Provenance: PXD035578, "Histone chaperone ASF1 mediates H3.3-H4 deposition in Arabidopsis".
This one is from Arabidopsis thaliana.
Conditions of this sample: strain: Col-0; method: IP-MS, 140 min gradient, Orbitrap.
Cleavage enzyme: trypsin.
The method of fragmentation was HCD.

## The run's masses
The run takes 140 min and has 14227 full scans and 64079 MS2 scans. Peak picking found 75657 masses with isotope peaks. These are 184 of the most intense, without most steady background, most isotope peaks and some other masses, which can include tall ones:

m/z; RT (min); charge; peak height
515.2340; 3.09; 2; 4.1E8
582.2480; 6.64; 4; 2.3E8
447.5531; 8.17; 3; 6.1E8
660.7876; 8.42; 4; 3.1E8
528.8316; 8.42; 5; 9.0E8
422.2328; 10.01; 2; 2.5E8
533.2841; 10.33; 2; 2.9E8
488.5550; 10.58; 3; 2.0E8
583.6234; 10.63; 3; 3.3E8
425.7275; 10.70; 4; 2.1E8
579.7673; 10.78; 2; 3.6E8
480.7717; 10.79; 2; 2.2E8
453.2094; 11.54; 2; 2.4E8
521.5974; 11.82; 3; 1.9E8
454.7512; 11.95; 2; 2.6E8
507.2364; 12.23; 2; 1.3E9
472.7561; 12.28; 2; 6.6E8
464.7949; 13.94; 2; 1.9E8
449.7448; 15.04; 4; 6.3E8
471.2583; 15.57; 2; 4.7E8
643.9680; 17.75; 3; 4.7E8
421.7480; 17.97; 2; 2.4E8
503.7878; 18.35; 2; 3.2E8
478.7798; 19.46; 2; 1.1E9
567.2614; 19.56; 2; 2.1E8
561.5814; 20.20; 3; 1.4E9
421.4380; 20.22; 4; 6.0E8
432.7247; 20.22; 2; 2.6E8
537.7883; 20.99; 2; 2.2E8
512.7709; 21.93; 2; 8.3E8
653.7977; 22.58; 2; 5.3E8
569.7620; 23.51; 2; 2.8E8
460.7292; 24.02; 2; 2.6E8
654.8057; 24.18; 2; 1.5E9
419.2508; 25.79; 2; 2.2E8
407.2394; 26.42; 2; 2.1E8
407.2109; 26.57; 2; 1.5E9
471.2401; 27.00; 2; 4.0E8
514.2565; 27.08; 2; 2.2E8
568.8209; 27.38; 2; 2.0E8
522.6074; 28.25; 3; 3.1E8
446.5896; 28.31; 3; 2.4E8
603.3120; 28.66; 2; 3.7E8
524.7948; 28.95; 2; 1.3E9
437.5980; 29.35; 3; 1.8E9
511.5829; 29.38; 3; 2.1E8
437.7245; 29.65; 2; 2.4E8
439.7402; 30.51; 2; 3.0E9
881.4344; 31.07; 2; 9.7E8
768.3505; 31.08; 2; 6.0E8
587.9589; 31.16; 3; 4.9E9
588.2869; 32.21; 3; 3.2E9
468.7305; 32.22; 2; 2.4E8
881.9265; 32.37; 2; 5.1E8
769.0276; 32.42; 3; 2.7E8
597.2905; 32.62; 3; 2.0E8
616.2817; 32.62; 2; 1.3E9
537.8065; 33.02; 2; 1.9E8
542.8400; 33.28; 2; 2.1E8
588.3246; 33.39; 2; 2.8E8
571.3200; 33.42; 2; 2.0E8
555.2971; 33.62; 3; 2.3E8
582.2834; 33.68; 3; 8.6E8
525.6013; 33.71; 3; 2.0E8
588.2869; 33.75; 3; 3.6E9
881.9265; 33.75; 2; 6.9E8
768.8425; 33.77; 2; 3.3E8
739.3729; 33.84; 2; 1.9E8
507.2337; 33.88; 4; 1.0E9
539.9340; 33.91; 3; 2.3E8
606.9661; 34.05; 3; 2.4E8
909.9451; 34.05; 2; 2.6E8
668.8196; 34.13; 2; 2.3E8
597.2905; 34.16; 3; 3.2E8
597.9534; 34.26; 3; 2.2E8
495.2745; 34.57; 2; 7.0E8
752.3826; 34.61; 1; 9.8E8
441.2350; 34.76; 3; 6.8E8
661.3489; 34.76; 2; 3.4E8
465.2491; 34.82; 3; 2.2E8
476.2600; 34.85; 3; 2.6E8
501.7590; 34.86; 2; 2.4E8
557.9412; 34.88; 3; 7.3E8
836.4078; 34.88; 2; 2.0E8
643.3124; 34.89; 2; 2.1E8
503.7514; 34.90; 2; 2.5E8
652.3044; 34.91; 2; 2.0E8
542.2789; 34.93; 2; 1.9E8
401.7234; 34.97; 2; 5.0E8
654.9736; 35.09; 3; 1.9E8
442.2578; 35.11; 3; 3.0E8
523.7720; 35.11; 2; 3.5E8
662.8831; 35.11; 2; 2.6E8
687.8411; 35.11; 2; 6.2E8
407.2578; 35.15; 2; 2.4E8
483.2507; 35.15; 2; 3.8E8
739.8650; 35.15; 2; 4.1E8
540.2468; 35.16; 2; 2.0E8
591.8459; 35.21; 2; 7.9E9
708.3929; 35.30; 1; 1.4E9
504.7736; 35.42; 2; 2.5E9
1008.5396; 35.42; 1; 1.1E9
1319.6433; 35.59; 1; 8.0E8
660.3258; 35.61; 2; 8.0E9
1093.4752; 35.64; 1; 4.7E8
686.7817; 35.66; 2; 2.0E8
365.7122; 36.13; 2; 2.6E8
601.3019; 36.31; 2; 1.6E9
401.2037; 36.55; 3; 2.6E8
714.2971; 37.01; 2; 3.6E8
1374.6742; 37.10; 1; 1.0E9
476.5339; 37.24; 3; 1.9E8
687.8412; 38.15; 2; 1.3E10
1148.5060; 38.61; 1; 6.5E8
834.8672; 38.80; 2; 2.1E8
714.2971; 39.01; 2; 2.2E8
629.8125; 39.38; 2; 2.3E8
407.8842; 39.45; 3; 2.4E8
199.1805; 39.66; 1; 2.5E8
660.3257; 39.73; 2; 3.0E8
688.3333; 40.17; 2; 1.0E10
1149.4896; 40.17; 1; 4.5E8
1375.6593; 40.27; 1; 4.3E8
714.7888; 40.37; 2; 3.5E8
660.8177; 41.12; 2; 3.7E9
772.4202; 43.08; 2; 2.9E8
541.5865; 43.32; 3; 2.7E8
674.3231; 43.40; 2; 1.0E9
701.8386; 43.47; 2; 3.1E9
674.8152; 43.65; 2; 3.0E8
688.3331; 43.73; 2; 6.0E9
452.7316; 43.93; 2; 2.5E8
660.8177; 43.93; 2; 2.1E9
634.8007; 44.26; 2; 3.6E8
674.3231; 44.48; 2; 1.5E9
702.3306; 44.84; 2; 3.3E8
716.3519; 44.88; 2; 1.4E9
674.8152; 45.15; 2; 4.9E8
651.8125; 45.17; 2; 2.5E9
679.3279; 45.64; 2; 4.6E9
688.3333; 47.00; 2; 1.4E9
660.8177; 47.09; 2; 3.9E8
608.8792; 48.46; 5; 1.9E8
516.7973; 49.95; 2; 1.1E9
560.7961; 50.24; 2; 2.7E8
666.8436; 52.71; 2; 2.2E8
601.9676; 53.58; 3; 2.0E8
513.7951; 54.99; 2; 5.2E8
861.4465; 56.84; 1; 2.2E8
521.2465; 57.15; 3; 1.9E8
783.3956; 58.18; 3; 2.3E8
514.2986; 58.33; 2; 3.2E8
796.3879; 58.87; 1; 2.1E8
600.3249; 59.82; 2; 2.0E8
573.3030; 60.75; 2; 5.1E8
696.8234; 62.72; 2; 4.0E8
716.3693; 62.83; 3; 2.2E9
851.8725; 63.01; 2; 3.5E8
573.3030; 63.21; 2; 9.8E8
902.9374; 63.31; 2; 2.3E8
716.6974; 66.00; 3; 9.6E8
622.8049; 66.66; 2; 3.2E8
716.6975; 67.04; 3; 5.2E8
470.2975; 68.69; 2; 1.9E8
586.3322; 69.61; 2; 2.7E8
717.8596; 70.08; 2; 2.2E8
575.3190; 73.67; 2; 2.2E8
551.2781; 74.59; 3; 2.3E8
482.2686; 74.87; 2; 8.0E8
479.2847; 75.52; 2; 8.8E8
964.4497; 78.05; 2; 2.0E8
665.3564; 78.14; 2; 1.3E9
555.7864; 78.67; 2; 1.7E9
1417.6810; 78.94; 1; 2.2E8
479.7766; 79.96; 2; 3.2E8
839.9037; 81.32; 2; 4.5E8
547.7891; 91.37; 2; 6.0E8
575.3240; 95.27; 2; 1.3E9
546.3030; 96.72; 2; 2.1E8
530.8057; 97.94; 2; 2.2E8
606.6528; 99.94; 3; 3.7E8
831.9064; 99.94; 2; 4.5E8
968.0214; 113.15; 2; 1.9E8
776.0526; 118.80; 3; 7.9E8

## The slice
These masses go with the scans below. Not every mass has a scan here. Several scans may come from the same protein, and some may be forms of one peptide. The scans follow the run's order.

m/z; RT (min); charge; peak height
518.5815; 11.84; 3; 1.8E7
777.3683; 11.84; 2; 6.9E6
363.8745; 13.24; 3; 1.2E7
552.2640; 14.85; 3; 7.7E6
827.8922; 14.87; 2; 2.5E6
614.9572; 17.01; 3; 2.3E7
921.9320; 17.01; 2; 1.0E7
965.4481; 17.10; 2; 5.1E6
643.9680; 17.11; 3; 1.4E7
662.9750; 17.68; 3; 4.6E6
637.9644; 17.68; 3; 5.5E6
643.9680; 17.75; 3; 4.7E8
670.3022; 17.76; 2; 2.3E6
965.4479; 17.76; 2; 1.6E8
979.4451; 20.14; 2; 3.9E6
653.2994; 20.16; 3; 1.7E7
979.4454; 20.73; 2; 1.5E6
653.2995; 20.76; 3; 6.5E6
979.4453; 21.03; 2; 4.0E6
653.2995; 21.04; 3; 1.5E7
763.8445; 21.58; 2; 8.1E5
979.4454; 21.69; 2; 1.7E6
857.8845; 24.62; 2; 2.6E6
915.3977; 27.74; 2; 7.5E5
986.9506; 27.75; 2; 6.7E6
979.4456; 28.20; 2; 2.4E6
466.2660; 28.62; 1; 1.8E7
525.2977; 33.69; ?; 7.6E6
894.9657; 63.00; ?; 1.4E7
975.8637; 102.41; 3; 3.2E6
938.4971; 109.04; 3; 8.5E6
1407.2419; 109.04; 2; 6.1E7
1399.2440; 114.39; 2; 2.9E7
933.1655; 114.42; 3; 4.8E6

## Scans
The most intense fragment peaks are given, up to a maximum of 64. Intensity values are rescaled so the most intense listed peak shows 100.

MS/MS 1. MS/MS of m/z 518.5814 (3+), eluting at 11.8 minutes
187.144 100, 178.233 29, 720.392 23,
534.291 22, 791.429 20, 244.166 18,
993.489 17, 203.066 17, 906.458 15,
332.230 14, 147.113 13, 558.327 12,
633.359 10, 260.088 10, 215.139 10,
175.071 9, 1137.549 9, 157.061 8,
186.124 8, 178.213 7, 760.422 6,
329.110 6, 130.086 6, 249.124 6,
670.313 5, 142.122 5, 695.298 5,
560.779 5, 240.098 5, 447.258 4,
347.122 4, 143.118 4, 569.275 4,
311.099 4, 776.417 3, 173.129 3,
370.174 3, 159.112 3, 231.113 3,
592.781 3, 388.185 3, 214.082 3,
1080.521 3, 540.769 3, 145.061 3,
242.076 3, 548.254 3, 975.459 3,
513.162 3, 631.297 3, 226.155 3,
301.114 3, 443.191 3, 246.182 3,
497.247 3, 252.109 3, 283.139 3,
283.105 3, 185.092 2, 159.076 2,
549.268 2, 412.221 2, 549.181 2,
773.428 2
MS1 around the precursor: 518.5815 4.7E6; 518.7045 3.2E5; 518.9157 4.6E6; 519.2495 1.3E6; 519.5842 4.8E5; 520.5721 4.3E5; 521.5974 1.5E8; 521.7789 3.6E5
Leading candidate: TISDGSSDASVSDGKK [secure]
Protein: AT3g56130/F18O21_90 (BLP3, Q93W03)
Identified fragments:
  130.086 y1-NH3
  145.061 int. GS
  147.113 y1
  157.061 int. SS-H2O
  159.076 int. AS
  175.071 int. SS
  186.124 int. GK
  187.144 a2
  203.066 int. SD
  215.139 b2
  242.076 int. SDG-H2O
  260.088 int. SDG
  332.230 y3
  347.122 int. SDGS
  388.185 int. SDGK
  447.258 y4
  497.247 y10++
  534.291 y5
  540.769 y11++
  569.275 y12++
  633.359 y6
  720.392 y7
  791.429 y8
  906.458 y9
  993.489 y10
  1080.521 y11
  1137.549 y12

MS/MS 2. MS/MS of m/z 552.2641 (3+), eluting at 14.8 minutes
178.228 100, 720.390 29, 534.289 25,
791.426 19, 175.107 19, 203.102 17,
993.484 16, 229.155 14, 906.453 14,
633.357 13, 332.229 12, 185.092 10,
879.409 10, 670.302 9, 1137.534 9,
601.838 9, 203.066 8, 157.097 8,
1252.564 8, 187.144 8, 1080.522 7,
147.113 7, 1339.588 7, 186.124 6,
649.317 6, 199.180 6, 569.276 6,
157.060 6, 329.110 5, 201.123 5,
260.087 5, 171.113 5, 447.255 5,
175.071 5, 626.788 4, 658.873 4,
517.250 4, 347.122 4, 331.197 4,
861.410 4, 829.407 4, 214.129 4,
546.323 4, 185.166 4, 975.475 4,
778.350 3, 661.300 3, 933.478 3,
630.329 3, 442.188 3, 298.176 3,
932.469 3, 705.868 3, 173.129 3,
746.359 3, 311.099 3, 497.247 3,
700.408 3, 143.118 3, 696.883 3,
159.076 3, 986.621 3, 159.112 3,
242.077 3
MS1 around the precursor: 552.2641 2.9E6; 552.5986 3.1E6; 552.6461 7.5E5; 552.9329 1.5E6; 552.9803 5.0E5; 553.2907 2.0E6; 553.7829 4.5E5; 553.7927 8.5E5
Against scan 1, this peptide measures about 101.05 Da heavier. Shared peaks include scan 1's y7, y8, y9, y10, y10++, y11, y12 and y12++.
Leading candidate: TTISDGSSDASVSDGKK [secure]
Protein: AT3g56130/F18O21_90 (BLP3, Q93W03)
Identified fragments:
  147.113 y1
  157.060 int. SS-H2O
  159.076 int. AS
  173.129 int. IS-CO
  175.071 int. SS
  175.107 a2
  185.092 b2-H2O
  186.124 int. GK
  201.123 int. IS
  203.066 int. SD
  203.102 b2
  242.077 int. SDG-H2O
  260.087 int. SDG
  298.176 b3-H2O
  332.229 y3
  347.122 int. SDGS
  447.255 y4
  497.247 y10++
  534.289 y5
  569.276 y12++
  626.788 y13++
  633.357 y6
  661.300 y14-H2O++
  670.302 y14++
  720.390 y7
  791.426 y8
  906.453 y9
  975.475 y10-H2O
  993.484 y10
  1080.522 y11
  1137.534 y12
  1252.564 y13
  1339.588 y14

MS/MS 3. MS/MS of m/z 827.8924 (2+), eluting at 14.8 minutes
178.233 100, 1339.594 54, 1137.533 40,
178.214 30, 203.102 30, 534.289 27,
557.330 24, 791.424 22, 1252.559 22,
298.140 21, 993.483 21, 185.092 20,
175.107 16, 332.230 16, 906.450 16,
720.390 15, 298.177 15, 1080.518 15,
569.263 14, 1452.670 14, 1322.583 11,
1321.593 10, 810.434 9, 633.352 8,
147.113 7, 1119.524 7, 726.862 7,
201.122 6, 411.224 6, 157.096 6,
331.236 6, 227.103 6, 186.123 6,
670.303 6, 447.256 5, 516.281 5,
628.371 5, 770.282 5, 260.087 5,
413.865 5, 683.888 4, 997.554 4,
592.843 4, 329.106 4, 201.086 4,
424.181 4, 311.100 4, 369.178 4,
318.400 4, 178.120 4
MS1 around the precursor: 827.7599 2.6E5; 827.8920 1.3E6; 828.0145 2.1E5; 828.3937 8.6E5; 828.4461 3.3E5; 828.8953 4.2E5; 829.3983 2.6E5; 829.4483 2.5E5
Same neutral mass as scan 2, at another charge and at about the same time. Recurring here: that scan's y9, y10, y11, y12, y12++, y13, y14 and y14++.
Leading candidate: TTISDGSSDASVSDGKK [secure]
Protein: AT3g56130/F18O21_90 (BLP3, Q93W03)
Identified fragments:
  147.113 y1
  175.107 a2
  185.092 b2-H2O
  186.123 int. GK
  201.122 int. IS
  203.102 b2
  260.087 int. SDG
  298.177 b3-H2O
  332.230 y3
  447.256 y4
  516.281 y5-H2O
  534.289 y5
  569.263 y12++
  633.352 y6
  670.303 y14++
  720.390 y7
  791.424 y8
  906.450 y9
  993.483 y10
  1080.518 y11
  1119.524 y12-H2O
  1137.533 y12
  1252.559 y13
  1321.593 y14-H2O
  1322.583 y14-NH3
  1339.594 y14
  1452.670 y15

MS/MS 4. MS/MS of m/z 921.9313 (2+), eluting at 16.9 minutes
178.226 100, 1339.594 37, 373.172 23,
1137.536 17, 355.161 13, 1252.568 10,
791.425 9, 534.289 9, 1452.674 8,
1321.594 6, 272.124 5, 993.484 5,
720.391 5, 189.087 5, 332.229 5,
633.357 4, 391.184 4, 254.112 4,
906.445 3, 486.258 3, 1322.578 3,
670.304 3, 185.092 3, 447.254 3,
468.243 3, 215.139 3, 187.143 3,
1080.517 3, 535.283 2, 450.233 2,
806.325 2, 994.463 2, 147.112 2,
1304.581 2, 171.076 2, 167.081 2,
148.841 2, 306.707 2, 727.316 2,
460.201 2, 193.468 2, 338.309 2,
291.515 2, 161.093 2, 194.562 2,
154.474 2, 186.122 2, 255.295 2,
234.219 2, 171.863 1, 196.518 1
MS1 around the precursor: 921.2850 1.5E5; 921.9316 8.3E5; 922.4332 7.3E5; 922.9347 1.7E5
Compared with scan 2, this peptide measures about 188.08 Da heavier. The peaks in common include that scan's y8, y9, y10, y11, y12, y13, y14 and y14++. Shifted by that mass: that scan's b2 to 391.184 (b4 here).
Leading candidate: STTTISDGSSDASVSDGKK [secure]
Protein: AT3g56130/F18O21_90 (BLP3, Q93W03)
Identified fragments:
  147.112 y1
  161.093 a2
  171.076 b2-H2O
  186.122 int. GK
  187.143 int. TI-CO
  189.087 b2
  215.139 int. TI
  272.124 b3-H2O
  332.229 y3
  373.172 b4-H2O
  391.184 b4
  447.254 y4
  486.258 b5-H2O
  534.289 y5
  633.357 y6
  670.304 y14++
  720.391 y7
  791.425 y8
  906.445 y9
  993.484 y10
  1080.517 y11
  1137.536 y12
  1252.568 y13
  1321.594 y14-H2O
  1322.578 y14-NH3
  1339.594 y14
  1452.674 y15

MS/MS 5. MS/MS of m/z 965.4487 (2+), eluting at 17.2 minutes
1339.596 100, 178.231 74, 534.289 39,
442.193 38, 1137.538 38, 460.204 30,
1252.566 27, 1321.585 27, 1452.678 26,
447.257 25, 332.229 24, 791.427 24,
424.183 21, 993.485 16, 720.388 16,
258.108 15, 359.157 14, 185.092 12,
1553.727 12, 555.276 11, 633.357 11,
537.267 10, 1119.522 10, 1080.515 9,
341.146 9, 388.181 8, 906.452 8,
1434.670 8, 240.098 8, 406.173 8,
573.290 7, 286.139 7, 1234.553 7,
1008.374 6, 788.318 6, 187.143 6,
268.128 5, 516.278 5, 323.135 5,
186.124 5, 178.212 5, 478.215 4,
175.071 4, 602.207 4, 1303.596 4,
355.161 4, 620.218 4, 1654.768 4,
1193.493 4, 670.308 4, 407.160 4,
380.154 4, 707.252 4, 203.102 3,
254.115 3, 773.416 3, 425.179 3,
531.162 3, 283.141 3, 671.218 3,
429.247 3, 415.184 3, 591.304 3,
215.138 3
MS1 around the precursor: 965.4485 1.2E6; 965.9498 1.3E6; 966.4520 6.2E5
Against scan 4, the neutral mass is about 87.03 Da heavier. Recurring here: that scan's y9, y10, y11, y12, y13, y14, y14++ and y15. Moved by the same mass: that scan's b4 to 478.215 (b5 here).
Leading candidate: SSTTTISDGSSDASVSDGKK [secure]
Protein: AT3g56130/F18O21_90 (BLP3, Q93W03)
Identified fragments:
  175.071 b2
  185.092 int. TT-H2O
  186.124 int. GK
  187.143 int. TI-CO
  203.102 int. TT
  215.138 int. TI
  258.108 b3-H2O
  332.229 y3
  359.157 b4-H2O
  388.181 int. SDGK
  429.247 y4-H2O
  447.257 y4
  460.204 b5-H2O
  478.215 b5
  516.278 y5-H2O
  534.289 y5
  573.290 b6-H2O
  633.357 y6
  670.308 y14++
  720.388 y7
  773.416 y8-H2O
  791.427 y8
  906.452 y9
  993.485 y10
  1080.515 y11
  1119.522 y12-H2O
  1137.538 y12
  1234.553 y13-H2O
  1252.566 y13
  1321.585 y14-H2O
  1339.596 y14
  1434.670 y15-H2O
  1452.678 y15
  1553.727 y16
  1654.768 y17

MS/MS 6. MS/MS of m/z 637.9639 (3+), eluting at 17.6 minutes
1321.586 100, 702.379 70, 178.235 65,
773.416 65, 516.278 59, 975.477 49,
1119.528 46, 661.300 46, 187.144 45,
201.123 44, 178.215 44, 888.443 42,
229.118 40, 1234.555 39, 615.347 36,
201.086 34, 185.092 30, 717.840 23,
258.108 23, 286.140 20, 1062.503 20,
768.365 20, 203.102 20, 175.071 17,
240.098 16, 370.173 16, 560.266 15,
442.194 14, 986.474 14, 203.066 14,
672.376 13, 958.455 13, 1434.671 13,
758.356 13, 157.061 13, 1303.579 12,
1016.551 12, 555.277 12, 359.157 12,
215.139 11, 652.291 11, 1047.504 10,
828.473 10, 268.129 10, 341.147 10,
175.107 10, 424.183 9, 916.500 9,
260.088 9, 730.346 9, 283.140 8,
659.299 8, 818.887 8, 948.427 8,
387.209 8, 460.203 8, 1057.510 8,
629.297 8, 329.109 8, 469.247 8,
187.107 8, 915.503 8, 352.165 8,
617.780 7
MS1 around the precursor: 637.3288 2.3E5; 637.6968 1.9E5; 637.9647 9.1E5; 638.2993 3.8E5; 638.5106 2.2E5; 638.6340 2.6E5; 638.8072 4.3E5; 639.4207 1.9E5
Relative to scan 5, the neutral mass is about 18.01 Da lighter. The peaks in common include scan 5's b2. Shifted by that mass: that scan's y5 to 516.278, y6 to 615.347, y7 to 702.379, y8 to 773.416, y9 to 888.443.
Leading candidate: SSTTTISDGSSDASVSD(-h2o)GKK [favoured]; alternatively SSTTTISDGSSDASVS(-h2o)DGKK [outside chance]
The doubt is over which residue is modified.
Protein: AT3g56130/F18O21_90 (BLP3, Q93W03)
Identified fragments under the best match:
  157.061 b2-H2O
  175.071 b2
  175.107 int. TT-CO
  185.092 int. TT-H2O
  187.107 int. SV
  187.144 int. TI-CO
  201.123 int. IS
  203.066 int. SD
  203.102 int. TT
  215.139 int. TI
  258.108 b3-H2O
  260.088 int. SDG
  283.140 int. D(-h2o)GK
  341.147 int. VSD(-h2o)G
  359.157 b4-H2O
  370.173 int. SD(-h2o)GK
  387.209 y8++
  460.203 b5-H2O
  516.278 y5
  560.266 y12++
  615.347 y6
  617.780 y13++
  652.291 y14-H2O++
  661.300 y14++
  702.379 y7
  717.840 y15++
  768.365 y16++
  773.416 y8
  818.887 y17++
  888.443 y9
  958.455 y10-NH3
  975.477 y10
  1062.503 y11
  1119.528 y12
  1234.555 y13
  1303.579 y14-H2O
  1321.586 y14
  1434.671 y15

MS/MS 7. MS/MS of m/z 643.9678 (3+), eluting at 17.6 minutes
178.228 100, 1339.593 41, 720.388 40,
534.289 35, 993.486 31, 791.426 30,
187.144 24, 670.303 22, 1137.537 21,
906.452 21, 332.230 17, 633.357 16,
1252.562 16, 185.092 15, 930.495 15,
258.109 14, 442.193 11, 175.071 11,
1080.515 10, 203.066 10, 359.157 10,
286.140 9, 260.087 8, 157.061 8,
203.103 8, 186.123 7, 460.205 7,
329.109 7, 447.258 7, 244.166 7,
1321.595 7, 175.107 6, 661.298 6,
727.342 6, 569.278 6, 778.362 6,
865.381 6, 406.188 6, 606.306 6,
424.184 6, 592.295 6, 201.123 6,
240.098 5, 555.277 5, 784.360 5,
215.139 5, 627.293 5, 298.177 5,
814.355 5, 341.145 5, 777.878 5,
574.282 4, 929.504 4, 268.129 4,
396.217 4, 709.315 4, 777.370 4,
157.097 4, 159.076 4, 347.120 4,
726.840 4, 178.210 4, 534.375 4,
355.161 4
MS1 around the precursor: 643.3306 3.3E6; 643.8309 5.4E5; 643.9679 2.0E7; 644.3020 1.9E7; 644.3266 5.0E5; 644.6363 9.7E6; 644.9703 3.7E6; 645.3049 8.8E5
The same neutral mass as scan 5, in a different charge state and at about the same time. The peaks in common include scan 5's y8, y9, y10, y11, y12, y13, y14 and y14++.
Leading candidate: SSTTTISDGSSDASVSDGKK [secure]
Protein: AT3g56130/F18O21_90 (BLP3, Q93W03)
Identified fragments:
  157.061 b2-H2O
  159.076 int. AS
  175.071 b2
  175.107 int. TT-CO
  185.092 int. TT-H2O
  186.123 int. GK
  187.144 int. TI-CO
  201.123 int. IS
  203.066 int. SD
  203.103 int. TT
  215.139 int. TI
  258.109 b3-H2O
  260.087 int. SDG
  332.230 y3
  347.120 int. SDGS
  359.157 b4-H2O
  396.217 y8++
  447.258 y4
  460.205 b5-H2O
  534.289 y5
  569.278 y12++
  633.357 y6
  661.298 y14-H2O++
  670.303 y14++
  720.388 y7
  726.840 y15++
  727.342 y15++ 13C
  777.370 y16++
  777.878 y16++ 13C
  791.426 y8
  906.452 y9
  993.486 y10
  1080.515 y11
  1137.537 y12
  1252.562 y13
  1321.595 y14-H2O
  1339.593 y14

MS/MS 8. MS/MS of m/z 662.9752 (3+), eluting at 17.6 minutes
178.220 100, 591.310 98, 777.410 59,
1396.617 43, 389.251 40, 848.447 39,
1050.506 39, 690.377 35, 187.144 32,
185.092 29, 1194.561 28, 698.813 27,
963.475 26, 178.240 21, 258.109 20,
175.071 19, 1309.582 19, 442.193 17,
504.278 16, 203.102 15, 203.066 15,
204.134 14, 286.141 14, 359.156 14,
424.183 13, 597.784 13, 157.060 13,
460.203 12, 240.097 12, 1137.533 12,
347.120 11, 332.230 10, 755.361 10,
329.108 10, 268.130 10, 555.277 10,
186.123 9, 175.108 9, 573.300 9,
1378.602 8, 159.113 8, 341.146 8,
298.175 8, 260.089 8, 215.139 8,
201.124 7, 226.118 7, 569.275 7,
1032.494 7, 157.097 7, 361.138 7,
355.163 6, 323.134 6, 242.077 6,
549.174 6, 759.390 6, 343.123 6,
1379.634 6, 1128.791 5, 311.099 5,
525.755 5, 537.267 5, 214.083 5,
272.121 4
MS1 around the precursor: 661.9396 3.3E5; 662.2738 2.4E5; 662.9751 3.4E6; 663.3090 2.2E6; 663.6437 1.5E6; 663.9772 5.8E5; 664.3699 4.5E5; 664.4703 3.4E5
Against scan 5, this peptide measures about 57.02 Da heavier. The peaks in common include that scan's b2. Moved by the same mass: that scan's y3 to 389.251, y4 to 504.278, y6 to 690.377, y7 to 777.410, y8 to 848.447.
Leading candidate: SSTTTISDGSSDASVSDGKK(cam) [favoured]
Protein: AT3g56130/F18O21_90 (BLP3, Q93W03), if the peptide is right
Identified fragments:
  157.060 b2-H2O
  175.071 b2
  175.108 int. TT-CO
  185.092 int. TT-H2O
  186.123 y1-H2O
  187.144 int. TI-CO
  201.124 int. IS
  203.066 int. SD
  203.102 int. TT
  204.134 y1
  215.139 int. TI
  242.077 int. SDG-H2O
  258.109 b3-H2O
  260.089 int. SDG
  332.230 y2
  347.120 int. SDGS
  359.156 b4-H2O
  361.138 int. SSDA
  389.251 y3
  460.203 b5-H2O
  504.278 y4
  525.755 y10++
  569.275 y11++
  573.300 y5-H2O
  597.784 y12++
  690.377 y6
  698.813 y14++
  755.361 y15++
  777.410 y7
  848.447 y8
  963.475 y9
  1032.494 y10-H2O
  1050.506 y10
  1137.533 y11
  1194.561 y12
  1309.582 y13
  1378.602 b15-H2O
  1396.617 b15

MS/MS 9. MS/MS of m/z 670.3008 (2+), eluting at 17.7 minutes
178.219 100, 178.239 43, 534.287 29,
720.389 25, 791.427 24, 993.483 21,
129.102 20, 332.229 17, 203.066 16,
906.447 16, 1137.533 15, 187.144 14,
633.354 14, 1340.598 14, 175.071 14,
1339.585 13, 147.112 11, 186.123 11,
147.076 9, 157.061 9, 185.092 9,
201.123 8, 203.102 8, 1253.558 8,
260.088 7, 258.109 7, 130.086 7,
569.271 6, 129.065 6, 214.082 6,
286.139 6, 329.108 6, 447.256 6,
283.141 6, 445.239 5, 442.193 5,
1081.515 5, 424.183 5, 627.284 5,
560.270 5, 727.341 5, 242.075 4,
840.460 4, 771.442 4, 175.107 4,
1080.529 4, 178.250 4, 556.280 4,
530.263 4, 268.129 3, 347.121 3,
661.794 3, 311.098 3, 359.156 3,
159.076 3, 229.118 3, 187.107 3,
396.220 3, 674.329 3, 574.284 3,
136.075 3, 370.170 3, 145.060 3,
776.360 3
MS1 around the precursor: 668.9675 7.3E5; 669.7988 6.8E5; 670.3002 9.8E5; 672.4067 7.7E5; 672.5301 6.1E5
Compared with scan 1, the neutral mass is about 214.14 Da lighter. Recurring here: scan 1's y6, y7, y8, y9, y10, y11, y12 and y12++.
Leading candidate: SDGSSDASVSDGKK [secure]
Protein: AT3g56130/F18O21_90 (BLP3, Q93W03)
Identified fragments:
  129.102 y1-H2O
  130.086 y1-NH3
  147.112 y1
  175.071 a2
  203.066 b2
  242.075 b3-H2O
  260.088 b3
  329.108 b4-H2O
  332.229 y3
  347.121 b4
  359.156 int. VSDG
  396.220 y8++
  447.256 y4
  534.287 y5
  560.270 y12-H2O++
  569.271 y12++
  633.354 y6
  661.794 prec-NH3++
  720.389 y7
  791.427 y8
  906.447 y9
  993.483 y10
  1080.529 y11
  1137.533 y12

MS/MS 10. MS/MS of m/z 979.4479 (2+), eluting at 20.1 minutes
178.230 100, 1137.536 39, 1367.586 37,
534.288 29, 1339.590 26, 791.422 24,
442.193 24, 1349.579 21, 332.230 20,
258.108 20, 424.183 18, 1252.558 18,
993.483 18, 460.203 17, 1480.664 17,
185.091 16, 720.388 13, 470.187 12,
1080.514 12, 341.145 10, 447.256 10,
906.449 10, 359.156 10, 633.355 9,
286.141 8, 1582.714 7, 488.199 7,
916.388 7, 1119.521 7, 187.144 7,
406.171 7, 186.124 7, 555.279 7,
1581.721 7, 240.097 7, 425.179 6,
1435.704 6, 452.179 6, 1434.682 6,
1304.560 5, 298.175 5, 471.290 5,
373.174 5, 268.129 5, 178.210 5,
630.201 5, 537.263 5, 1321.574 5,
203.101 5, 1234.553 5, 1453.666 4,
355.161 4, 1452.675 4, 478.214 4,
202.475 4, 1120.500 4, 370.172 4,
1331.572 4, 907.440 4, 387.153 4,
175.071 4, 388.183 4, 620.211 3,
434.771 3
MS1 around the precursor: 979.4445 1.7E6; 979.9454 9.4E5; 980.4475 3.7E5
Relative to scan 5, the neutral mass is about 28.00 Da heavier. Shared peaks include scan 5's y6, y7, y8, y9, y10, y11, y12 and y13. Moved by the same mass: scan 5's y14 to 1367.586, y15 to 1480.664, y16 to 1581.721.
Leading candidate: SSTTTIS(fo)DGSSDASVSDGKK [probable]
Protein: AT3g56130/F18O21_90 (BLP3, Q93W03)
Identified fragments:
  175.071 b2
  185.091 int. TT-H2O
  186.124 int. GK
  203.101 int. TT
  258.108 b3-H2O
  332.230 y3
  359.156 b4-H2O
  373.174 int. DASV
  388.183 int. SDGK
  447.256 y4
  460.203 b5-H2O
  478.214 b5
  534.288 y5
  633.355 y6
  720.388 y7
  791.422 y8
  906.449 y9
  993.483 y10
  1080.514 y11
  1119.521 y12-H2O
  1120.500 y12-NH3
  1137.536 y12
  1234.553 y13-H2O
  1252.558 y13
  1349.579 y14-H2O
  1367.586 y14
  1480.664 y15
  1581.721 y16
  1582.714 y16 13C

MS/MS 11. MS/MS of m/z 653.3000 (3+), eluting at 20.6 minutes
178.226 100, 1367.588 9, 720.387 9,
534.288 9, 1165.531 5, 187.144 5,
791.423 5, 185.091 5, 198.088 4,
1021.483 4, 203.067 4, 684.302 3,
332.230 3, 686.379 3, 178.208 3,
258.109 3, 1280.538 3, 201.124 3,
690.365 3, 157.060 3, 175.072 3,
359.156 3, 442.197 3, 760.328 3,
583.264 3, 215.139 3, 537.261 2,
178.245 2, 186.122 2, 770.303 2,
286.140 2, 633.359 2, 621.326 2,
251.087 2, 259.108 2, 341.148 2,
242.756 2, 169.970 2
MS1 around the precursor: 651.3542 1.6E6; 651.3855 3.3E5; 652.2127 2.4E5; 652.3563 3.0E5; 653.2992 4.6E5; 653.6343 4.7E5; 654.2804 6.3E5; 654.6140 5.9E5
The same neutral mass as scan 10, at another charge and at about the same time. A modification may sit on another residue here, which would move the fragments between the two sites. Recurring here: that scan's b2, y3, y5, y6, y7, y8 and y14.
Leading candidate: SSTTTISDGSS(fo)DASVSDGKK [favoured]; alternatively SSTTTISDGS(fo)SDASVSDGKK [outside chance]
The doubt is over which residue is modified.
Protein: AT3g56130/F18O21_90 (BLP3, Q93W03)
Identified fragments under the best match:
  157.060 b2-H2O
  175.072 b2
  258.109 b3-H2O
  332.230 y3
  359.156 b4-H2O
  534.288 y5
  583.264 y12++
  633.359 y6
  684.302 y14++
  720.387 y7
  791.423 y8
  1021.483 y10
  1165.531 y12
  1280.538 y13
  1367.588 y14

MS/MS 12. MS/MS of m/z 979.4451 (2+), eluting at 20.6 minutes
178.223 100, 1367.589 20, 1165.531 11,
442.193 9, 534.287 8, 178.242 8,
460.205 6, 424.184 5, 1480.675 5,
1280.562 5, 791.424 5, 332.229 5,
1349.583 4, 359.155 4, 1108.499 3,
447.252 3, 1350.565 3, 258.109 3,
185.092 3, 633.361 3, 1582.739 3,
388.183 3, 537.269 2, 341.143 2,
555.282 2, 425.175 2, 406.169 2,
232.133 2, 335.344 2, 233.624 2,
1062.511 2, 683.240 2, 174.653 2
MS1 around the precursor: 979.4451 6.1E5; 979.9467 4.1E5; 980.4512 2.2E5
Leading candidate: SSTTTISDGS(fo)SDASVSDGKK [uncertain]; alternatively SSTTTISDGSS(fo)DASVSDGKK [uncertain]
The doubt is over which residue is modified.
Protein: AT3g56130/F18O21_90 (BLP3, Q93W03)
Identified fragments under the best match:
  258.109 b3-H2O
  332.229 y3
  359.155 b4-H2O
  388.183 int. SDGK
  447.252 y4
  460.205 b5-H2O
  534.287 y5
  633.361 y6
  791.424 y8
  1165.531 y12
  1280.562 y13
  1349.583 y14-H2O
  1350.565 y14-NH3
  1367.589 y14
  1480.675 y15

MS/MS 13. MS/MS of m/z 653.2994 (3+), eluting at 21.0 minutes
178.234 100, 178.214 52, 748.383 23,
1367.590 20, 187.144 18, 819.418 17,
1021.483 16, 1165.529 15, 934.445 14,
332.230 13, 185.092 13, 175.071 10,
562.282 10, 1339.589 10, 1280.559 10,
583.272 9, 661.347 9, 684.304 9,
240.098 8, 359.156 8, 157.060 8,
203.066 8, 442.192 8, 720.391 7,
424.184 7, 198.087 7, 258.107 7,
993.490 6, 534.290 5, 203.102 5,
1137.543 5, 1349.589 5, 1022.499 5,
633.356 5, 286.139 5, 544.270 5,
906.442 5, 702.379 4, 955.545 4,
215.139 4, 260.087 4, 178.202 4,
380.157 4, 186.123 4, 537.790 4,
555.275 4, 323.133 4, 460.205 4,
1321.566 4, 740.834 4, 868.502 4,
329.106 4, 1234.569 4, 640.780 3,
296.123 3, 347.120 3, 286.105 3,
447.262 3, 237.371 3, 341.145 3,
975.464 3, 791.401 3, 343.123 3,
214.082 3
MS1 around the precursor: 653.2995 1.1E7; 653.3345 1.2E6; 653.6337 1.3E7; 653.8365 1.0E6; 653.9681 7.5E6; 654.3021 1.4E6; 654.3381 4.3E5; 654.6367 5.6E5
The same neutral mass as scan 10, in a different charge state. A modification may sit on another residue here, which would move the fragments between the two sites. The peaks in common include that scan's b2, y3, y4 and y14.
Leading candidate: SSTTTISDGSSDASVS(fo)DGKK [favoured]; alternatively SSTTTISDGSSDAS(fo)VSDGKK [outside chance]
The doubt is over which residue is modified.
Protein: AT3g56130/F18O21_90 (BLP3, Q93W03)
Identified fragments under the best match:
  157.060 b2-H2O
  175.071 b2
  258.107 b3-H2O
  260.087 int. SDG
  332.230 y3
  347.120 int. SDGS
  359.156 b4-H2O
  447.262 y4
  460.205 b5-H2O
  544.270 y5-H2O
  562.282 y5
  583.272 y12++
  640.780 y13++
  661.347 y6
  684.304 y14++
  740.834 y15++
  748.383 y7
  819.418 y8
  934.445 y9
  1021.483 y10
  1165.529 y12
  1280.559 y13
  1349.589 y14-H2O
  1367.590 y14

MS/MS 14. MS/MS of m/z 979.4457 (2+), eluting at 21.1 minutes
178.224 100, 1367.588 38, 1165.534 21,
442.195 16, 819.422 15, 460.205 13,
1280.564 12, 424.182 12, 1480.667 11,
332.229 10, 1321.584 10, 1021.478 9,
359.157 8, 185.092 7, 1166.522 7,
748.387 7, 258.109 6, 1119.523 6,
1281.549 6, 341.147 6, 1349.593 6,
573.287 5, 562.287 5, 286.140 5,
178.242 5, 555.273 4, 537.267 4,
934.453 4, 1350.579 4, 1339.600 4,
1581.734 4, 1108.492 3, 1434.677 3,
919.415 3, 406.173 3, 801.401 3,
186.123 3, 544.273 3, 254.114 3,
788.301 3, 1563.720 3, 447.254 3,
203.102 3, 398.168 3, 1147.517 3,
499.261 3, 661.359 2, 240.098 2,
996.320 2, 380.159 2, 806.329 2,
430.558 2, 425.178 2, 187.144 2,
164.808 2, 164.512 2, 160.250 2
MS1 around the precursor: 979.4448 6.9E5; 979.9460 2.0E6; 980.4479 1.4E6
Same precursor as scan 10. A modification may sit on another residue here, which would move the fragments between the two sites. Shared peaks include that scan's y3, y4, y14, y15 and y16.
Leading candidate: SSTTTISDGSSDASVS(fo)DGKK [probable]
Protein: AT3g56130/F18O21_90 (BLP3, Q93W03)
Identified fragments:
  185.092 int. TT-H2O
  186.123 int. GK
  203.102 int. TT
  258.109 b3-H2O
  332.229 y3
  359.157 b4-H2O
  447.254 y4
  460.205 b5-H2O
  544.273 y5-H2O
  562.287 y5
  573.287 b6-H2O
  661.359 y6
  748.387 y7
  801.401 y8-H2O
  819.422 y8
  919.415 b10-H2O
  934.453 y9
  1021.478 y10
  1108.492 y11
  1147.517 y12-H2O
  1165.534 y12
  1280.564 y13
  1349.593 y14-H2O
  1350.579 y14-NH3
  1367.588 y14
  1480.667 y15
  1563.720 y16-H2O
  1581.734 y16

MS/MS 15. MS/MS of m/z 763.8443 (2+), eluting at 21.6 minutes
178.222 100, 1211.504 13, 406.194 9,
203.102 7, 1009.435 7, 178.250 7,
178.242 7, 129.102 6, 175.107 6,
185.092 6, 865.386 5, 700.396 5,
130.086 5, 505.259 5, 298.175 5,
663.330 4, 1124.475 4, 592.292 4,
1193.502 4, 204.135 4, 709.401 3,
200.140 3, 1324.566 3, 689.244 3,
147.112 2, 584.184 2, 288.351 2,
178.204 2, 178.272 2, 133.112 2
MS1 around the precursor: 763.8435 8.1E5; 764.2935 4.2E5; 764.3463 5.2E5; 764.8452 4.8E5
Relative to scan 3, this peptide measures about 128.10 Da lighter. The peaks in common include that scan's b2 and y1. Shifted by that mass: scan 3's y3 to 204.135 (y2 here), y5 to 406.194 (y4 here), y6 to 505.259 (y5 here), y7 to 592.292 (y6 here), y8 to 663.330 (y7 here).
Leading candidate: TTISDGSSDASVSDGK [secure]
Protein: AT3g56130/F18O21_90 (BLP3, Q93W03)
Identified fragments:
  129.102 y1-H2O
  130.086 y1-NH3
  147.112 y1
  175.107 a2
  185.092 b2-H2O
  203.102 b2
  204.135 y2
  298.175 b3-H2O
  406.194 y4
  505.259 y5
  592.292 y6
  663.330 y7
  865.386 y9
  1009.435 y11
  1124.475 y12
  1193.502 y13-H2O
  1211.504 y13
  1324.566 y14

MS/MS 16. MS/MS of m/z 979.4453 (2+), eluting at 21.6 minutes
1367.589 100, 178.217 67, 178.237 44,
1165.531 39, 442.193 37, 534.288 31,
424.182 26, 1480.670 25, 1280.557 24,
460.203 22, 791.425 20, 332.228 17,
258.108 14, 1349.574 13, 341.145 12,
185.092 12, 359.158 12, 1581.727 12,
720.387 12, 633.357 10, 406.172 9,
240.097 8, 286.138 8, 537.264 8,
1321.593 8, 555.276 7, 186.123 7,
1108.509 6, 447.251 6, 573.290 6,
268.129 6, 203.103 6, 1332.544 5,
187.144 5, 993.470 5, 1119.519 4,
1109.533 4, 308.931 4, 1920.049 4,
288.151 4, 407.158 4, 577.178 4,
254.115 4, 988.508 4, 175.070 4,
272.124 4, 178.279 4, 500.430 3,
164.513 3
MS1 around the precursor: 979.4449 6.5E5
Same precursor as scan 14. A modification may sit on another residue here, which would move the fragments between the two sites. Shared peaks include that scan's y3, y4, y11, y12, y13, y14, y15 and y16.
Leading candidate: SSTTTISDGS(fo)SDASVSDGKK [favoured]; alternatively SSTTTISDGSS(fo)DASVSDGKK [outside chance]
The doubt is over which residue is modified.
Protein: AT3g56130/F18O21_90 (BLP3, Q93W03)
Identified fragments under the best match:
  175.070 b2
  185.092 int. TT-H2O
  186.123 int. GK
  203.103 int. TT
  258.108 b3-H2O
  332.228 y3
  359.158 b4-H2O
  447.251 y4
  460.203 b5-H2O
  534.288 y5
  573.290 b6-H2O
  633.357 y6
  720.387 y7
  791.425 y8
  1108.509 y11
  1165.531 y12
  1280.557 y13
  1349.574 y14-H2O
  1367.589 y14
  1480.670 y15
  1581.727 y16

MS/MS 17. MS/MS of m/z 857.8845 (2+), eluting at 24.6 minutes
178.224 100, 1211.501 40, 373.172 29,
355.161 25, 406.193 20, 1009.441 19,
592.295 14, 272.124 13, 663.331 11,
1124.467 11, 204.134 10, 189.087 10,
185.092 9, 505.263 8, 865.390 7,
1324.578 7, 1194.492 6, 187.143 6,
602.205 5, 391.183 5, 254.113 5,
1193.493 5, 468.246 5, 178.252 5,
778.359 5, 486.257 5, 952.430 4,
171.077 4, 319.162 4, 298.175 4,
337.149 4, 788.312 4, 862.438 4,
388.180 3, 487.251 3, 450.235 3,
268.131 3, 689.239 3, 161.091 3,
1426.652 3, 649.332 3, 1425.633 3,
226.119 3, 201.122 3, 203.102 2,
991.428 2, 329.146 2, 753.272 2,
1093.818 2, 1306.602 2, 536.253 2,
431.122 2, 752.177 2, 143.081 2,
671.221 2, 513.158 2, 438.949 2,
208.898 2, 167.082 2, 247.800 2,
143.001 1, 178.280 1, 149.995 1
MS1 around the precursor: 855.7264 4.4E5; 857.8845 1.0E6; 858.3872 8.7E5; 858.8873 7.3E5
Against scan 4, the neutral mass is about 128.09 Da lighter. Shared peaks include that scan's b2 and b4. Shifted by that mass: scan 4's y3 to 204.134 (y2 here), y4 to 319.162 (y3 here), y5 to 406.193 (y4 here), y6 to 505.263 (y5 here), y7 to 592.295 (y6 here).
Leading candidate: STTTISDGSSDASVSDGK [secure]
Protein: AT3g56130/F18O21_90 (BLP3, Q93W03)
Identified fragments:
  161.091 a2
  171.077 b2-H2O
  185.092 int. TT-H2O
  189.087 b2
  201.122 int. IS
  203.102 int. TT
  204.134 y2
  272.124 b3-H2O
  319.162 y3
  373.172 b4-H2O
  388.180 y4-H2O
  391.183 b4
  406.193 y4
  486.257 b5-H2O
  487.251 y5-H2O
  505.263 y5
  592.295 y6
  663.331 y7
  778.359 y8
  865.390 y9
  952.430 y10
  991.428 y11-H2O
  1009.441 y11
  1124.467 y12
  1193.493 y13-H2O
  1194.492 y13-H2O 13C
  1211.501 y13
  1324.578 y14
  1425.633 y15

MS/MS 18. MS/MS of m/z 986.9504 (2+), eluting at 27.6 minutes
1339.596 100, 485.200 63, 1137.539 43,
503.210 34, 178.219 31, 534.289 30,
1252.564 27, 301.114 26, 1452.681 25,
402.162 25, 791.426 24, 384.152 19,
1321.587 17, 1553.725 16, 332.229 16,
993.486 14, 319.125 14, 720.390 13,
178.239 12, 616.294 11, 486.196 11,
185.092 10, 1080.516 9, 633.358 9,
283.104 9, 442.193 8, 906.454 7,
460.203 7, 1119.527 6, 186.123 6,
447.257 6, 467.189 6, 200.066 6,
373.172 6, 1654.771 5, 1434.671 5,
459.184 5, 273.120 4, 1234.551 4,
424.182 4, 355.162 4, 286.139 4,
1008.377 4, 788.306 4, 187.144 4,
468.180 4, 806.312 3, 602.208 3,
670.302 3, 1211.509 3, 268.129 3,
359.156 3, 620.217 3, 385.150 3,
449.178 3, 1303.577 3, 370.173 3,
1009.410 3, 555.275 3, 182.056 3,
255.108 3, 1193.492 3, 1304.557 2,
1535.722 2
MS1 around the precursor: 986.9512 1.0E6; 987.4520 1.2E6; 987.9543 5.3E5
Relative to scan 5, this peptide measures about 43.00 Da heavier. The peaks in common include that scan's y11, y12, y13, y14, y14++, y15, y16 and y17.
Leading candidate: (carb)-SSTTTISDGSSDASVSDGKK [probable]
Protein: AT3g56130/F18O21_90 (BLP3, Q93W03)
Identified fragments:
  186.123 int. GK
  200.066 b2-H2O
  301.114 b3-H2O
  319.125 b3
  332.229 y3
  359.156 int. VSDG
  373.172 int. ISDG
  402.162 b4-H2O
  447.257 y4
  503.210 b5-H2O
  534.289 y5
  616.294 b6-H2O
  633.358 y6
  670.302 y14++
  720.390 y7
  791.426 y8
  906.454 y9
  993.486 y10
  1080.516 y11
  1119.527 y12-H2O
  1137.539 y12
  1234.551 y13-H2O
  1252.564 y13
  1321.587 y14-H2O
  1339.596 y14
  1434.671 y15-H2O
  1452.681 y15
  1535.722 y16-H2O
  1553.725 y16
  1654.771 y17

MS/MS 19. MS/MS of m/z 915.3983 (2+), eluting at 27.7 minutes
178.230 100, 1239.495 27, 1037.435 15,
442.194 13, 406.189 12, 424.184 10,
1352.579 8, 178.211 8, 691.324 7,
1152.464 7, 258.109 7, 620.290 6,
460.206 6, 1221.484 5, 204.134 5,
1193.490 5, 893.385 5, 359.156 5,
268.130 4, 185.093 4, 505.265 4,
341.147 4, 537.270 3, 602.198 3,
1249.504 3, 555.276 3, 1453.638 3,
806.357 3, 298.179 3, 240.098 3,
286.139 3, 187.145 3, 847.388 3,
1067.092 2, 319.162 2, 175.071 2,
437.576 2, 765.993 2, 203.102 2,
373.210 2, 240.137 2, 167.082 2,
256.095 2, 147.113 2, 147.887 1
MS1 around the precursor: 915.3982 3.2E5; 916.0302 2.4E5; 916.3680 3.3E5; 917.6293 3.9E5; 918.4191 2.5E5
Relative to scan 14, the neutral mass is about 128.09 Da lighter. Shifted by that mass: that scan's y3 to 204.134 (y2 here), y4 to 319.162 (y3 here), y7 to 620.290 (y6 here), y8 to 691.324 (y7 here), y9 to 806.357 (y8 here).
Leading candidate: SSTTTISDGSSDAS(fo)VSDGK [probable]
Protein: AT3g56130/F18O21_90 (BLP3, Q93W03)
Identified fragments:
  147.113 y1
  175.071 b2
  185.093 int. TT-H2O
  203.102 int. TT
  204.134 y2
  258.109 b3-H2O
  268.130 int. AS(fo)V-H2O
  286.139 int. AS(fo)V
  319.162 y3
  359.156 b4-H2O
  406.189 y4
  460.206 b5-H2O
  505.265 y5
  620.290 y6
  691.324 y7
  806.357 y8
  893.385 y9
  1037.435 y11
  1152.464 y12
  1221.484 y13-H2O
  1239.495 y13
  1352.579 y14
  1453.638 y15

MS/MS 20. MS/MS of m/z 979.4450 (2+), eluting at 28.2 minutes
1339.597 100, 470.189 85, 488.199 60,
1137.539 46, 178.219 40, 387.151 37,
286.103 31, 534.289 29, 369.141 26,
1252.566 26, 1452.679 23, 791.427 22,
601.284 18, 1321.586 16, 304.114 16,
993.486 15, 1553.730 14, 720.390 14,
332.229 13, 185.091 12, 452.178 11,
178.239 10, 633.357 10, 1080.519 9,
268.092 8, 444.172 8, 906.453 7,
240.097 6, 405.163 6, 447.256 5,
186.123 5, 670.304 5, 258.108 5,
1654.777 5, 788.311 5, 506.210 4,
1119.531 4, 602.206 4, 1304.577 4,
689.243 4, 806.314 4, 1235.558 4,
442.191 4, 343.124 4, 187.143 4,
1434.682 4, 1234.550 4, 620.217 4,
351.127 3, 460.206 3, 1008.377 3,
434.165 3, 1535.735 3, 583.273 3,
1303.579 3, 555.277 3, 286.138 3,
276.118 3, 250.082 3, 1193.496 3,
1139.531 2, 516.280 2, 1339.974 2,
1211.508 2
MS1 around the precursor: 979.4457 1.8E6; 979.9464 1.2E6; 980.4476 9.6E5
Same precursor as scan 10, but 8 min later. A modification may sit on another residue here, which would move the fragments between the two sites. The peaks in common include that scan's y6, y7, y8, y9, y10, y11, y12 and y13.
Leading candidate: (fo)-SSTTTISDGSSDASVSDGKK [uncertain]; alternatively S(fo)STTTISDGSSDASVSDGKK [outside chance]; alternatively SS(fo)TTTISDGSSDASVSDGKK [outside chance]
The doubt is over which residue is modified.
Protein: AT3g56130/F18O21_90 (BLP3, Q93W03)
Identified fragments under the best match:
  186.123 int. GK
  276.118 a3
  286.103 b3-H2O
  304.114 b3
  332.229 y3
  387.151 b4-H2O
  405.163 b4
  447.256 y4
  488.199 b5-H2O
  506.210 b5
  516.280 y5-H2O
  534.289 y5
  601.284 b6-H2O
  633.357 y6
  670.304 y14++
  720.390 y7
  791.427 y8
  906.453 y9
  993.486 y10
  1080.519 y11
  1119.531 y12-H2O
  1137.539 y12
  1234.550 y13-H2O
  1235.558 y13-H2O 13C
  1252.566 y13
  1321.586 y14-H2O
  1339.597 y14
  1434.682 y15-H2O
  1452.679 y15
  1553.730 y16
  1654.777 y17

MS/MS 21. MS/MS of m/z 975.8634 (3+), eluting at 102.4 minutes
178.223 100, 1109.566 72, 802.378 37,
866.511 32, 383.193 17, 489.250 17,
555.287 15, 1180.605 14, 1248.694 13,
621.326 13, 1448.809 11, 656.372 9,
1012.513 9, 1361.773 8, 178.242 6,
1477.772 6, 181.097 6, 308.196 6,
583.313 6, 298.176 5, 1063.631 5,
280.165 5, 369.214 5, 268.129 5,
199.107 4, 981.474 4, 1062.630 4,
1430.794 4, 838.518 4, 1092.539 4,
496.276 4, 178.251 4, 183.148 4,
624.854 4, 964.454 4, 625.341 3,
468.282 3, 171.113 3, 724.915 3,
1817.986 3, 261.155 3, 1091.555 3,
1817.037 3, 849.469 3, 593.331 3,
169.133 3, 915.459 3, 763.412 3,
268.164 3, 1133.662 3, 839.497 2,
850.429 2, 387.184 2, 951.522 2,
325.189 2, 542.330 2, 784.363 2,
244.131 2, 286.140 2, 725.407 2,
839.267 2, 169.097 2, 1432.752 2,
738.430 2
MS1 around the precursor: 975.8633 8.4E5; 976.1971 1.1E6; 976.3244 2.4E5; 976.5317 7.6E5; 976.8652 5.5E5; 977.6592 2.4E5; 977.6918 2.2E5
Leading candidate: KIGAATNPIPVADISPTVAPPIPSEPMNK [secure]
Protein: AT3g56130/F18O21_90 (BLP3, Q93W03)
Identified fragments:
  169.097 int. AP
  171.113 int. IG
  181.097 int. PT-H2O
  199.107 int. PT
  244.131 y2-NH3
  261.155 y2
  268.164 int. PVA
  280.165 int. ISP-H2O
  286.140 int. VAD
  298.176 int. ISP
  308.196 int. PIP
  325.189 int. NPI
  369.214 int. PTVA
  383.193 int. PVAD
  489.250 y4
  496.276 int. PVADI
  542.330 b6
  555.287 y10++
  583.313 int. PVADIS
  593.331 int. PIPVAD
  621.326 int. PPIPSE
  624.854 b13++
  656.372 b7
  724.915 b15++
  784.363 y7-H2O
  802.378 y7
  838.518 a9
  866.511 b9
  915.459 y8
  1012.513 y9
  1062.630 b11
  1063.631 b11 13C
  1091.555 y10-H2O
  1092.539 y10-NH3
  1109.566 y10
  1133.662 b12
  1180.605 y11
  1248.694 b13
  1361.773 b14
  1430.794 b15-H2O
  1448.809 b15
  1477.772 y14

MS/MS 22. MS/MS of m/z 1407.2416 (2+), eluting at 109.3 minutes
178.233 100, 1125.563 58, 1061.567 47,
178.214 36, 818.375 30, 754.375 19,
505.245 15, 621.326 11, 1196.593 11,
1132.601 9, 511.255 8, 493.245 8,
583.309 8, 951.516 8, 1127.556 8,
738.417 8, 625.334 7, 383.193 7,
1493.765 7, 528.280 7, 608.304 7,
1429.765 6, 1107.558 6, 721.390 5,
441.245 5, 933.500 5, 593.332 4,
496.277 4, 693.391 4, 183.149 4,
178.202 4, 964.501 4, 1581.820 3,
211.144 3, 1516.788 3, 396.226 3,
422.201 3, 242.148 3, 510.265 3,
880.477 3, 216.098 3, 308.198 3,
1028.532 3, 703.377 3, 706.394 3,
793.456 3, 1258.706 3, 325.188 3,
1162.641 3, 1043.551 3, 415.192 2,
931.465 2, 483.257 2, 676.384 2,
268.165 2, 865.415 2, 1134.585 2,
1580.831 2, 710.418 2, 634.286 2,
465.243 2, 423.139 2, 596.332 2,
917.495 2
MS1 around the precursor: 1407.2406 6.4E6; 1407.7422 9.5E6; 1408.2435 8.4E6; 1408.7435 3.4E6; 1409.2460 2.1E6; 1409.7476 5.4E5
Leading candidate: IGAATNPIPVADISPTVAPPIPSEPM(ox)NK [probable]
Protein: AT3g56130/F18O21_90 (BLP3, Q93W03)
Identified fragments:
  242.148 b3
  268.165 int. PVA
  308.198 int. PIP
  325.188 int. NPI
  383.193 int. PVAD
  396.226 b5-H2O
  441.245 y4-CH4SO
  496.277 int. PVADI
  505.245 y4
  510.265 b6-H2O
  511.255 b6-NH3
  528.280 b6
  583.309 int. PVADIS
  593.332 int. PIPVAD
  608.304 b7-NH3
  621.326 int. PPIPSE
  625.334 b7
  634.286 y5
  710.418 a8
  721.390 b8-NH3
  738.417 b8
  754.375 y7-CH4SO
  818.375 y7
  917.495 b10-NH3
  931.465 y8
  1061.567 y10-CH4SO
  1107.558 y10-H2O
  1125.563 y10
  1132.601 y11-CH4SO
  1134.585 y22-H2O++
  1196.593 y11
  1429.765 y14-CH4SO
  1493.765 y14

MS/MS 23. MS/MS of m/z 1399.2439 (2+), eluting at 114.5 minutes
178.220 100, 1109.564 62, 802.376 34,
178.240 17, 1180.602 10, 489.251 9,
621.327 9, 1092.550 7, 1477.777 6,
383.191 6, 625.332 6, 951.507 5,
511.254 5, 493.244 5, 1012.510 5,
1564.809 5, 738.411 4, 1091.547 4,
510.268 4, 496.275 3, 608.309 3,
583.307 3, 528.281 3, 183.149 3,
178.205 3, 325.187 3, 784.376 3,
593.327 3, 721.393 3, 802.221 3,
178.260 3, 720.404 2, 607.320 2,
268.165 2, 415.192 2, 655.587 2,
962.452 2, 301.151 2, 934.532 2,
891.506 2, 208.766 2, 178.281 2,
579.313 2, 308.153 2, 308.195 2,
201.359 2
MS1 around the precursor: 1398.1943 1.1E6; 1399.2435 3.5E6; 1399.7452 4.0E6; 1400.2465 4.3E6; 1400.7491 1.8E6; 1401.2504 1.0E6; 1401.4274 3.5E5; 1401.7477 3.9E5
Relative to scan 22, the neutral mass is about 16.00 Da lighter. Recurring here: scan 22's b6, b7 and b8. Shifted by that mass: that scan's y4 to 489.251, y7 to 802.376, y10 to 1109.564, y11 to 1180.602, y14 to 1477.777.
Leading candidate: IGAATNPIPVADISPTVAPPIPSEPMNK [probable]
Protein: AT3g56130/F18O21_90 (BLP3, Q93W03)
Identified fragments:
  268.165 int. PVA
  301.151 int. GAAT
  308.195 int. PIP
  325.187 int. NPI
  383.191 int. PVAD
  489.251 y4
  496.275 int. PVADI
  510.268 b6-H2O
  511.254 b6-NH3
  528.281 b6
  583.307 int. PVADIS
  593.327 int. PIPVAD
  607.320 b7-H2O
  608.309 b7-NH3
  621.327 int. PPIPSE
  625.332 b7
  720.404 b8-H2O
  721.393 b8-NH3
  738.411 b8
  784.376 y7-H2O
  802.376 y7
  934.532 b10
  1012.510 y9
  1091.547 y10-H2O
  1092.550 y10-NH3
  1109.564 y10
  1180.602 y11
  1477.777 y14
  1564.809 y15

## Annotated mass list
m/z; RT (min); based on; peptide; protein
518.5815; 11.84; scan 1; TISDGSSDASVSDGKK; BLP3
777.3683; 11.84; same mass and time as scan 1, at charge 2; TISDGSSDASVSDGKK; BLP3
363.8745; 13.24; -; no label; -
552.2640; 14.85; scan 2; TTISDGSSDASVSDGKK; BLP3
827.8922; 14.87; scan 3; TTISDGSSDASVSDGKK; BLP3
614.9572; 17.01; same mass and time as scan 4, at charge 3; STTTISDGSSDASVSDGKK; BLP3
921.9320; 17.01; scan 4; STTTISDGSSDASVSDGKK; BLP3
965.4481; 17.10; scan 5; SSTTTISDGSSDASVSDGKK; BLP3
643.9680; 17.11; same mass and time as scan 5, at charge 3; SSTTTISDGSSDASVSDGKK; BLP3
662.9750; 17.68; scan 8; SSTTTISDGSSDASVSDGKK(cam) (uncertain); BLP3, if the peptide is right
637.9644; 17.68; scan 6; SSTTTISDGSSDASVSD(-h2o)GKK (site uncertain); BLP3
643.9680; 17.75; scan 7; SSTTTISDGSSDASVSDGKK; BLP3
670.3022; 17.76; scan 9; SDGSSDASVSDGKK; BLP3
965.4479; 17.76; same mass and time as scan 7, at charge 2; SSTTTISDGSSDASVSDGKK; BLP3
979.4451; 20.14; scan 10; SSTTTIS(fo)DGSSDASVSDGKK; BLP3
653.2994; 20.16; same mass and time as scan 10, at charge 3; SSTTTIS(fo)DGSSDASVSDGKK; BLP3
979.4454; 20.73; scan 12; SSTTTISDGS(fo)SDASVSDGKK (site uncertain); BLP3
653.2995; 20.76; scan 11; SSTTTISDGSS(fo)DASVSDGKK (site uncertain); BLP3
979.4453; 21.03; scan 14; SSTTTISDGSSDASVS(fo)DGKK; BLP3
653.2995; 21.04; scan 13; SSTTTISDGSSDASVS(fo)DGKK (site uncertain); BLP3
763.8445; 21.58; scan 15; TTISDGSSDASVSDGK; BLP3
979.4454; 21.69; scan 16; SSTTTISDGS(fo)SDASVSDGKK (site uncertain); BLP3
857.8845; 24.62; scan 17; STTTISDGSSDASVSDGK; BLP3
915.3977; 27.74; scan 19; SSTTTISDGSSDAS(fo)VSDGK; BLP3
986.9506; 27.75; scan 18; (carb)-SSTTTISDGSSDASVSDGKK; BLP3
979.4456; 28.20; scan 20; (fo)-SSTTTISDGSSDASVSDGKK (site uncertain); BLP3
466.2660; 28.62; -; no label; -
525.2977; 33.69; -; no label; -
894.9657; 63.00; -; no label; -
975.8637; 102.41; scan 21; KIGAATNPIPVADISPTVAPPIPSEPMNK; BLP3
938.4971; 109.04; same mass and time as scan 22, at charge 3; IGAATNPIPVADISPTVAPPIPSEPM(ox)NK; BLP3
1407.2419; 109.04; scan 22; IGAATNPIPVADISPTVAPPIPSEPM(ox)NK; BLP3
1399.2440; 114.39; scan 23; IGAATNPIPVADISPTVAPPIPSEPMNK; BLP3
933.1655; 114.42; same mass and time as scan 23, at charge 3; IGAATNPIPVADISPTVAPPIPSEPMNK; BLP3

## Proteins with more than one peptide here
- Scans 1, 2, 3, 4, 5, 6, 7, 9, 10, 11, 12, 13, 14, 15, 16, 17, 18, 19, 20, 21, 22 and 23: 10 peptides of AT3g56130/F18O21_90 (BLP3, Q93W03). These scans cover residues 62-81 and 122-150 of its 281 residues. Scan 8 may belong here too.